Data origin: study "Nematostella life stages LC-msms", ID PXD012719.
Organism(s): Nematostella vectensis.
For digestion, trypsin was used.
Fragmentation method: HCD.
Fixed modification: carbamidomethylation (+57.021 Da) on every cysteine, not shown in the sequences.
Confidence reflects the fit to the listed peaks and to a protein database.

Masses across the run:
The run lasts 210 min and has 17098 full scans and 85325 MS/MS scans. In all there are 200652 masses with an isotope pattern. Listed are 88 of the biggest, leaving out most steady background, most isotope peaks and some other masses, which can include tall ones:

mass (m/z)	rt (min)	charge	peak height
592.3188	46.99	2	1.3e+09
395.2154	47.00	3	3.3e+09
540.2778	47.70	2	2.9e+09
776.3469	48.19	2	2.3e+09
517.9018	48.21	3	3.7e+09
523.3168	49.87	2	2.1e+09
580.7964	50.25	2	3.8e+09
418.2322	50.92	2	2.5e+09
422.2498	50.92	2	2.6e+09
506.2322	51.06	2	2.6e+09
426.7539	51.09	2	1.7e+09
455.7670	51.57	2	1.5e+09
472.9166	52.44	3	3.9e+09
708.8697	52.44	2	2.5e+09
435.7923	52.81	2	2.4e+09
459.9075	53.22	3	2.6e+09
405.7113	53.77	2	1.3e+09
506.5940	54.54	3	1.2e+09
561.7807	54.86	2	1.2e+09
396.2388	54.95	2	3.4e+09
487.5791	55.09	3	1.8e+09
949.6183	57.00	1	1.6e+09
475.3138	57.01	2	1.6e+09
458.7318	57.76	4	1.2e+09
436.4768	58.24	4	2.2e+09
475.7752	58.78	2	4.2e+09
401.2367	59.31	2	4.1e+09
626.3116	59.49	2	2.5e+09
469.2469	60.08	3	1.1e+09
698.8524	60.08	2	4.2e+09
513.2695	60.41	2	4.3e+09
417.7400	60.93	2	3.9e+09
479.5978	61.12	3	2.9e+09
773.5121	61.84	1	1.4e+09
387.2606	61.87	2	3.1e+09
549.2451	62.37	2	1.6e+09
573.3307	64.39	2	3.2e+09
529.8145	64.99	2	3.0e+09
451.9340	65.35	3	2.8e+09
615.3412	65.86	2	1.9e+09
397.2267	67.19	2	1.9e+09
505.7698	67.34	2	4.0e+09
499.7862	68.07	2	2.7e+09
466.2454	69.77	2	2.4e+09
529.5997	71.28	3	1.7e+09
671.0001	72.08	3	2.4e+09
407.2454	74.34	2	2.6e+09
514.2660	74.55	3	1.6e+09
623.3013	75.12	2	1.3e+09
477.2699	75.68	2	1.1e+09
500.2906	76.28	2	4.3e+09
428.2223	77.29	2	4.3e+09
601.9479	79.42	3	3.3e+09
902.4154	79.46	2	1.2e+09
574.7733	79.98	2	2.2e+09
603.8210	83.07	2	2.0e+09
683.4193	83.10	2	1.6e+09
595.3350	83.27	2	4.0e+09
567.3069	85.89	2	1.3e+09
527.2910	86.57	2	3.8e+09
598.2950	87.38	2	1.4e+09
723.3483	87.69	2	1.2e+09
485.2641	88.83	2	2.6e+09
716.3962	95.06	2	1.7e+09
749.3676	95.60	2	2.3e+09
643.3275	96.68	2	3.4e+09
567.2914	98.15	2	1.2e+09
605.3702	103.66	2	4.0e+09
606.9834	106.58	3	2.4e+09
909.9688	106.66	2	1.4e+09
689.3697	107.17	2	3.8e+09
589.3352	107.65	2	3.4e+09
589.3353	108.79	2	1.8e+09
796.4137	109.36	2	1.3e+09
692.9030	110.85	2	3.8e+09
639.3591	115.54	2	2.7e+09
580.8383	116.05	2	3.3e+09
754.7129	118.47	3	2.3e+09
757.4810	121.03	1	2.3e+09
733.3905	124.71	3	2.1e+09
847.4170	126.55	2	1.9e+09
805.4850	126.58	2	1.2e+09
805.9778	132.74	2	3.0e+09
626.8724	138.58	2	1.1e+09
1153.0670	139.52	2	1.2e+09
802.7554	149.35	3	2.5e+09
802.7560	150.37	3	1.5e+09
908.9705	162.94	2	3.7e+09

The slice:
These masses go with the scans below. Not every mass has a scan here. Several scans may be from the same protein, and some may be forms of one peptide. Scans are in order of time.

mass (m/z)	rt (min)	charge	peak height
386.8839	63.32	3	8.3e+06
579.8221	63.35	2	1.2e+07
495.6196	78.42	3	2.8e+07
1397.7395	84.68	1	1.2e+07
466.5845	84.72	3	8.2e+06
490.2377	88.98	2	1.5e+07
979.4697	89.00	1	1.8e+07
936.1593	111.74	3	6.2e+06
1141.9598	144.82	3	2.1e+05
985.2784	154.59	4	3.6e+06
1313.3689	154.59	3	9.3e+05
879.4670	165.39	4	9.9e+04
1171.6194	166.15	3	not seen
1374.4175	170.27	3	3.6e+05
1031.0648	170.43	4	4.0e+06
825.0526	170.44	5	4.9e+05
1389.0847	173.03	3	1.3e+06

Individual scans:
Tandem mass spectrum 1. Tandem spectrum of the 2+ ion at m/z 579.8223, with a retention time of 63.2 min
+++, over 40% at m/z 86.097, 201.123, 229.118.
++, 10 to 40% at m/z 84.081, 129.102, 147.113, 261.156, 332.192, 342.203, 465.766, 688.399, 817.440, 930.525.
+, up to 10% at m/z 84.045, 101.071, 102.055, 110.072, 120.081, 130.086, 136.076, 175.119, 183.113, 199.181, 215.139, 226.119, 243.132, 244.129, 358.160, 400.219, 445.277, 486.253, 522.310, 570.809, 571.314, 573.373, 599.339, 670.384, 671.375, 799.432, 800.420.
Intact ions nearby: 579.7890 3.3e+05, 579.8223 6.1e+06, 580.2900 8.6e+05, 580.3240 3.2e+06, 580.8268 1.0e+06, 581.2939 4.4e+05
Annotation: [(84.045, "imm E-H2O"), (84.081, "imm K-NH3"), (86.097, "imm L/I"), (102.055, "imm E"), (129.102, "y1-H2O"), (130.086, "y1-NH3"), (147.113, "y1"), (201.123, "a2"), (215.139, "int. LE-CO"), (229.118, "b2"), (243.132, "int. LE"), (244.129, "y2-NH3"), (261.156, "y2"), (332.192, "y3"), (342.203, "b3"), (358.160, "int. LED"), (400.219, "y7-H2O 2+"), (445.277, "y4"), (465.766, "y8 2+"), (486.253, "int. LEDK"), (522.310, "y9 2+"), (571.314, "parent-NH3 2+"), (573.373, "y5"), (670.384, "y6-H2O"), (671.375, "y6-NH3"), (688.399, "y6"), (799.432, "y7-H2O"), (800.420, "y7-NH3"), (817.440, "y7"), (930.525, "y8")]
Call: DLLEDKLANK [confident, 99%]
Source protein: Uncharacterized protein (NEMVEDRAFT_v1g60834, A7T892)

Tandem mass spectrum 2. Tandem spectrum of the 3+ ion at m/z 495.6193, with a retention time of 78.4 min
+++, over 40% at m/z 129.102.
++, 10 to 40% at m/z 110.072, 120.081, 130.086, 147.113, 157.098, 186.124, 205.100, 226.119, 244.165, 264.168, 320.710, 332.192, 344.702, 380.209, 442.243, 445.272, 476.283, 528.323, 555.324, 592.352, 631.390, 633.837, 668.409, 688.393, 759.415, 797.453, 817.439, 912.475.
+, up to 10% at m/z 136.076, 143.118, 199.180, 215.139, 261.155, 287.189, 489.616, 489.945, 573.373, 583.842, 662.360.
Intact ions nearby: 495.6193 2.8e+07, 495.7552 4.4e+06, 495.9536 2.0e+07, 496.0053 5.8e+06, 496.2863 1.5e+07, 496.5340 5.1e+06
Compared with scan 1, this peptide measures about 326.21 Da heavier. Recurring here: scan 1's y1, y2, y3, y4, y5, y6 and y7. Moved by the same mass: scan 1's b2 to 555.324 (b5 here), b3 to 668.409 (b6 here).
Annotation: [(129.102, "y1-H2O"), (130.086, "y1-NH3"), (143.118, "a2"), (147.113, "y1"), (261.155, "y2"), (287.189, "y5 2+"), (332.192, "y3"), (344.702, "y6 2+"), (442.243, "b4"), (445.272, "y4"), (489.616, "parent-H2O 3+"), (489.945, "parent-NH3 3+"), (555.324, "b5"), (573.373, "y5"), (668.409, "b6"), (688.393, "y6"), (797.453, "b7"), (817.439, "y7"), (912.475, "b8")]
Call: GLRDLLEDKLANK [confident, 99%]
Source protein: Uncharacterized protein (NEMVEDRAFT_v1g60834, A7T892)

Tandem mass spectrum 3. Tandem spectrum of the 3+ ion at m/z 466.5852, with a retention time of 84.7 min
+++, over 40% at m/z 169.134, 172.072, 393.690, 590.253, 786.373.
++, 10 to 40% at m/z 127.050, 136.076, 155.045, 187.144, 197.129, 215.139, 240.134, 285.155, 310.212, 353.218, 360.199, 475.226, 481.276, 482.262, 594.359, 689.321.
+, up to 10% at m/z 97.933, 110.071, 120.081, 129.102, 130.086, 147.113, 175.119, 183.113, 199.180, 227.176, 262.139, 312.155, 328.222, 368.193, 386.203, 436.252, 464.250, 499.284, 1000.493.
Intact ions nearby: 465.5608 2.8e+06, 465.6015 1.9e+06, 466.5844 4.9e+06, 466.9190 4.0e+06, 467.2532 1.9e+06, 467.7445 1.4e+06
Annotation: [(155.045, "b2-NH3"), (169.134, "int. PV-CO"), (172.072, "b2"), (175.119, "y1"), (187.144, "int. IT-CO"), (197.129, "int. PV"), (199.180, "int. LI-CO"), (215.139, "int. IT"), (227.176, "int. LI"), (285.155, "b3"), (310.212, "int. IPV"), (312.155, "int. PVD"), (328.222, "int. LIT"), (360.199, "y3"), (393.690, "y7 2+"), (475.226, "y4"), (481.276, "b5-H2O"), (482.262, "b5-NH3"), (499.284, "b5"), (590.253, "y5"), (594.359, "b6-H2O"), (689.321, "y6"), (786.373, "y7")]
Call: GNLITIPVDDNAR [confident, 98%]
Source protein: Uncharacterized protein (NEMVEDRAFT_v1g60834, A7T892)

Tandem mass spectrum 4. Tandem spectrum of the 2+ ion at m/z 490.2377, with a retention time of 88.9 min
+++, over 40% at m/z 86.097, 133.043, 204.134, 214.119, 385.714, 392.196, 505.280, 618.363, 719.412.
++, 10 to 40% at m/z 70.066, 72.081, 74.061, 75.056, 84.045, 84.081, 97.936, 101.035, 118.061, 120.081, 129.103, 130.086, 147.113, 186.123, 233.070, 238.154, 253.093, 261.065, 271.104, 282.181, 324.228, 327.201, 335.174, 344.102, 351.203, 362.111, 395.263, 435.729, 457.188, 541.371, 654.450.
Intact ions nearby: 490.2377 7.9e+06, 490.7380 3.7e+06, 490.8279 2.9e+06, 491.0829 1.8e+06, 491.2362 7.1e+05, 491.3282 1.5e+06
Annotation: [(74.061, "imm T"), (84.081, "imm K-NH3"), (86.097, "imm L/I"), (101.035, "b1"), (129.103, "y1-H2O"), (130.086, "y1-NH3"), (133.043, "imm C(cam)"), (147.113, "y1"), (186.123, "y2-H2O"), (204.134, "y2"), (233.070, "a2"), (261.065, "b2"), (335.174, "y3"), (344.102, "b3-H2O"), (351.203, "y7-H2O 2+"), (362.111, "b3"), (392.196, "y4"), (457.188, "b4-H2O"), (505.280, "y5"), (618.363, "y6"), (719.412, "y7")]
Call: (+43.01)-GCTILGMGK [fairly confident, 90%]
Source protein: Uncharacterized protein (NEMVEDRAFT_v1g60834, A7T892)

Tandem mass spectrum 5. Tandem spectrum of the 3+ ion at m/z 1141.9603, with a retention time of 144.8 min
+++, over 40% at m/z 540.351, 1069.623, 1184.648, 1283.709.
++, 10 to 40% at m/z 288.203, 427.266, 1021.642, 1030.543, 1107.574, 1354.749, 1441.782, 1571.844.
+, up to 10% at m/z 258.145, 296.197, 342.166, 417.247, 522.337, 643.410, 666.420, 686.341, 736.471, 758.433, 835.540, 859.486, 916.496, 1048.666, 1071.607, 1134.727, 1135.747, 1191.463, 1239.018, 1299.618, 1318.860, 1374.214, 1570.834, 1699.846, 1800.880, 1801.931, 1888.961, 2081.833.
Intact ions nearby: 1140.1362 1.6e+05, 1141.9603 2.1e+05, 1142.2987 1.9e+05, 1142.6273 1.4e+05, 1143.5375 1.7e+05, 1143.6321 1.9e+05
Annotation: [(258.145, "int. SAV"), (288.203, "y2"), (296.197, "int. PVV"), (417.247, "y3"), (427.266, "b4"), (522.337, "b5-H2O"), (540.351, "b5"), (643.410, "y5"), (736.471, "b7"), (758.433, "y6"), (835.540, "b8"), (859.486, "y7"), (1021.642, "b10"), (1069.623, "y9"), (1134.727, "b11"), (1184.648, "y10"), (1283.709, "y11"), (1318.860, "b13"), (1354.749, "y12"), (1441.782, "y13"), (1570.834, "y14"), (1571.844, "y14 isotope")]
Call: LANKIPVVSVIAIM(+15.99)GTTEESAVDPLTDILELR [confident, 99%]
Source protein: Uncharacterized protein (NEMVEDRAFT_v1g60834, A7T892)

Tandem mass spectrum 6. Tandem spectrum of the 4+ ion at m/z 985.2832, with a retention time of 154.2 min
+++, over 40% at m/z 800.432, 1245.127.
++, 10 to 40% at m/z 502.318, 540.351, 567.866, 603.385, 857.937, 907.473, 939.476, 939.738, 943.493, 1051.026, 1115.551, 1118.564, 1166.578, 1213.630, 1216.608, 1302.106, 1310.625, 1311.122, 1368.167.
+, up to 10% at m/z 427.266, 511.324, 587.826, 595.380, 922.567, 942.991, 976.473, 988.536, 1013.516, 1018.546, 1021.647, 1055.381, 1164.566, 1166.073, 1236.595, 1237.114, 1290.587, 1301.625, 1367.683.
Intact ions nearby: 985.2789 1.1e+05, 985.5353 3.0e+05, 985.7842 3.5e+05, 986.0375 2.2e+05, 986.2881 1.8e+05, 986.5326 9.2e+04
Relative to scan 5, the neutral mass is about 514.24 Da heavier. Recurring here: that scan's b4, b5 and b10.
Annotation: [(427.266, "b4"), (502.318, "b10-H2O 2+"), (511.324, "b10 2+"), (540.351, "b5"), (567.866, "b11 2+"), (595.380, "int. PVVSVI"), (603.385, "b12 2+"), (800.432, "y13 2+"), (857.937, "y14 2+"), (907.473, "y15 2+"), (922.567, "b9"), (942.991, "y16 2+"), (943.493, "y16 2+ isotope"), (1018.546, "b20-H2O 2+"), (1021.647, "b10"), (1051.026, "y18 2+"), (1115.551, "y19 2+"), (1166.073, "y20 2+"), (1166.578, "y20 2+ isotope"), (1216.608, "y21 2+"), (1236.595, "y22-NH3 2+"), (1245.127, "y22 2+"), (1301.625, "y23-H2O 2+"), (1302.106, "y23-NH3 2+"), (1310.625, "y23 2+"), (1311.122, "y23 2+ isotope")]
Call: LANKIPVVSVIAIMGTTEESAVDPLTDILELRNEMR [fairly confident, 90%]
Source protein: Uncharacterized protein (NEMVEDRAFT_v1g60834, A7T892)

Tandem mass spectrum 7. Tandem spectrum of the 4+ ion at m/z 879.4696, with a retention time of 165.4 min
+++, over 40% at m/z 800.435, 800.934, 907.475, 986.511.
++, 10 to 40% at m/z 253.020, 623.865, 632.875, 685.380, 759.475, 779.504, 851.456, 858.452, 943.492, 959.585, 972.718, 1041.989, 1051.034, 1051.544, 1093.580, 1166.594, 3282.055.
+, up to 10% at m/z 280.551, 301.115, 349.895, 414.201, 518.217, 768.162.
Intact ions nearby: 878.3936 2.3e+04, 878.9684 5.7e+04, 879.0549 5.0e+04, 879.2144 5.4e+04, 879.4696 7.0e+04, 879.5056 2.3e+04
Annotation: [(779.504, "b8"), (800.435, "y13 2+"), (800.934, "y13 2+ isotope"), (907.475, "y15 2+"), (986.511, "y17 2+"), (1051.034, "y18 2+"), (1051.544, "y18 2+ isotope")]
Call: IPVVSVIAIMGTTEESAVDPLTDILELRNEMR at M+3 [tentative, 60%] or something unlisted [tentative, 40%]
Source protein: Uncharacterized protein (NEMVEDRAFT_v1g60834, A7T892), if the peptide is right

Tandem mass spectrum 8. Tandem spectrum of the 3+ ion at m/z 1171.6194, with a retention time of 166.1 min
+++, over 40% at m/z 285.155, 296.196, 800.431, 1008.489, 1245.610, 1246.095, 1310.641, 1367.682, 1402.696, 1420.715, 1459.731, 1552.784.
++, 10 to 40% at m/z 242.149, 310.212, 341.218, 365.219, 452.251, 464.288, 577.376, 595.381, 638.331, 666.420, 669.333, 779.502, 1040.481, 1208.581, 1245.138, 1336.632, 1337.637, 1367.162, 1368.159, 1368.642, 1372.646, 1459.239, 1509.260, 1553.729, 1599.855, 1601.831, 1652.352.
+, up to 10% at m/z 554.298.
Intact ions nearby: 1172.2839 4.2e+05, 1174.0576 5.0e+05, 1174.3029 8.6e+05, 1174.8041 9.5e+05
Annotation: [(296.196, "int. PVV"), (310.212, "b3"), (577.376, "b6-H2O"), (595.381, "b6"), (779.502, "b8"), (800.431, "y13 2+"), (1310.641, "y23 2+"), (1367.162, "y24 2+"), (1402.696, "y25 2+"), (1459.239, "y26 2+"), (1459.731, "y26 2+ isotope"), (1599.855, "y13"), (1601.831, "y29 2+")]
Call: IPVVSVIAIMGTTEESAVDPLTDILELRNEMR at M+1 [tentative, 60%] or something unlisted [tentative, 40%]
Source protein: Uncharacterized protein (NEMVEDRAFT_v1g60834, A7T892), if the peptide is right

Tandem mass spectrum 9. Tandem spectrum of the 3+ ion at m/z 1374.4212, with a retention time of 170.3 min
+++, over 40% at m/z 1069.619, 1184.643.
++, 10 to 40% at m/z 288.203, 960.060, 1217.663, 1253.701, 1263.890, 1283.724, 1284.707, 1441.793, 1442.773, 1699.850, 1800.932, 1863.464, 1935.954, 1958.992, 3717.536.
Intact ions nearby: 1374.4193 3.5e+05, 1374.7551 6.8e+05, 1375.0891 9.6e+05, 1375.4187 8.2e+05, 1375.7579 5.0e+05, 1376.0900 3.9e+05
Compared with scan 5, this peptide measures about 697.38 Da heavier. The peaks in common include scan 5's y2, y9, y10, y11 and y13.
Annotation: [(288.203, "y2"), (960.060, "b18 2+"), (1069.619, "y9"), (1184.643, "y10"), (1253.701, "b11"), (1283.724, "y11"), (1441.793, "y13"), (1699.850, "y15"), (1800.932, "y16"), (1958.992, "y18")]
Call: DLLEDKLANKIPVVSVIAIMGTTEESAVDPLTDILELR [fairly confident, 90%]
Source protein: Uncharacterized protein (NEMVEDRAFT_v1g60834, A7T892)

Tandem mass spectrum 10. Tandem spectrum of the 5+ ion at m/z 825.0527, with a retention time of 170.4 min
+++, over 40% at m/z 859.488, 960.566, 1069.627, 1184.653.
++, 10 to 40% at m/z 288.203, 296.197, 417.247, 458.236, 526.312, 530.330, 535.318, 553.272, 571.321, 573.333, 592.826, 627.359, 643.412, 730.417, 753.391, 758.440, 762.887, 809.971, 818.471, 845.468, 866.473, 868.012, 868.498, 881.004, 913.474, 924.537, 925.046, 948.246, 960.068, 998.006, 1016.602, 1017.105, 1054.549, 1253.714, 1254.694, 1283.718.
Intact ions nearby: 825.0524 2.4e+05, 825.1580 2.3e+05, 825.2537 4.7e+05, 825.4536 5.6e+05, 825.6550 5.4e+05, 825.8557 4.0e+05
Same neutral mass as scan 9, in a different charge state and at about the same time. Shared peaks include scan 9's b11, b18 2+, y2, y9, y10 and y11.
Annotation: [(288.203, "y2"), (296.197, "int. PVV"), (417.247, "y3"), (526.312, "y9-H2O 2+"), (530.330, "y4"), (535.318, "y9 2+"), (592.826, "y10 2+"), (627.359, "b11 2+"), (643.412, "y5"), (758.440, "y6"), (818.471, "b15 2+"), (859.488, "y7"), (868.012, "b16 2+"), (924.537, "b17 2+"), (925.046, "b17 2+ isotope"), (960.068, "b18 2+"), (960.566, "b18 2+ isotope"), (1016.602, "b19 2+"), (1017.105, "b19 2+ isotope"), (1069.627, "y9"), (1184.653, "y10"), (1253.714, "b11"), (1283.718, "y11")]
Call: DLLEDKLANKIPVVSVIAIMGTTEESAVDPLTDILELR [fairly confident, 90%]
Source protein: Uncharacterized protein (NEMVEDRAFT_v1g60834, A7T892)

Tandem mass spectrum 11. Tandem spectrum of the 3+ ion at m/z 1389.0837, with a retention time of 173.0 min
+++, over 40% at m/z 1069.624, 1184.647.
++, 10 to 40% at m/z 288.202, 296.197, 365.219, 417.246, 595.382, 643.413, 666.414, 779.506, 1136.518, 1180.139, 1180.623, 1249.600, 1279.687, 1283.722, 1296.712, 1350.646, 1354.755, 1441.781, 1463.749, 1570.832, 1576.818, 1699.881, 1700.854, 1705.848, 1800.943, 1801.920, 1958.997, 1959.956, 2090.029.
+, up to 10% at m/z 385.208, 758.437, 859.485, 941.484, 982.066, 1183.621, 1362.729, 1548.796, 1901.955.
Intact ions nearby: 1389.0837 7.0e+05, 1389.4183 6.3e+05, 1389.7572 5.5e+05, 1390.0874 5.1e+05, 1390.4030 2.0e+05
Annotation: none made
Call: no peptide assigned

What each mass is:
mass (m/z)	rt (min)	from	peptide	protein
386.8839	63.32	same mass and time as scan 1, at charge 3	DLLEDKLANK	Uncharacterized protein (A7T892)
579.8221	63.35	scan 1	DLLEDKLANK	Uncharacterized protein (A7T892)
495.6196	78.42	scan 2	GLRDLLEDKLANK	Uncharacterized protein (A7T892)
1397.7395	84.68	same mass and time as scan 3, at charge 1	GNLITIPVDDNAR	Uncharacterized protein (A7T892)
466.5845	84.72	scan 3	GNLITIPVDDNAR	Uncharacterized protein (A7T892)
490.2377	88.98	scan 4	(+43.01)-GCTILGMGK	Uncharacterized protein (A7T892)
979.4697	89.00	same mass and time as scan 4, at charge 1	(+43.01)-GCTILGMGK	Uncharacterized protein (A7T892)
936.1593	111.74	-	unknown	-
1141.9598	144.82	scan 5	LANKIPVVSVIAIM(+15.99)GTTEESAVDPLTDILELR	Uncharacterized protein (A7T892)
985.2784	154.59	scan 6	LANKIPVVSVIAIMGTTEESAVDPLTDILELRNEMR	Uncharacterized protein (A7T892)
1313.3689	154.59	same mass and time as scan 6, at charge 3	LANKIPVVSVIAIMGTTEESAVDPLTDILELRNEMR	Uncharacterized protein (A7T892)
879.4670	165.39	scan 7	IPVVSVIAIMGTTEESAVDPLTDILELRNEMR at M+3 (uncertain)	Uncharacterized protein (A7T892), if the peptide is right
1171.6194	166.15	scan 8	IPVVSVIAIMGTTEESAVDPLTDILELRNEMR at M+1 (uncertain)	Uncharacterized protein (A7T892), if the peptide is right
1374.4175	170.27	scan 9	DLLEDKLANKIPVVSVIAIMGTTEESAVDPLTDILELR	Uncharacterized protein (A7T892)
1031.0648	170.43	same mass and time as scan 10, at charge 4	DLLEDKLANKIPVVSVIAIMGTTEESAVDPLTDILELR	Uncharacterized protein (A7T892)
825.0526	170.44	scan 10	DLLEDKLANKIPVVSVIAIMGTTEESAVDPLTDILELR	Uncharacterized protein (A7T892)
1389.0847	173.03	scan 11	unknown	-

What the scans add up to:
- Scans 1, 2, 3, 4, 5, 6, 9 and 10: 7 peptides of Uncharacterized protein (NEMVEDRAFT_v1g60834, A7T892). These scans cover residues 284-305 and 310-354 of its 585 residues. Scans 7 and 8 may belong here too.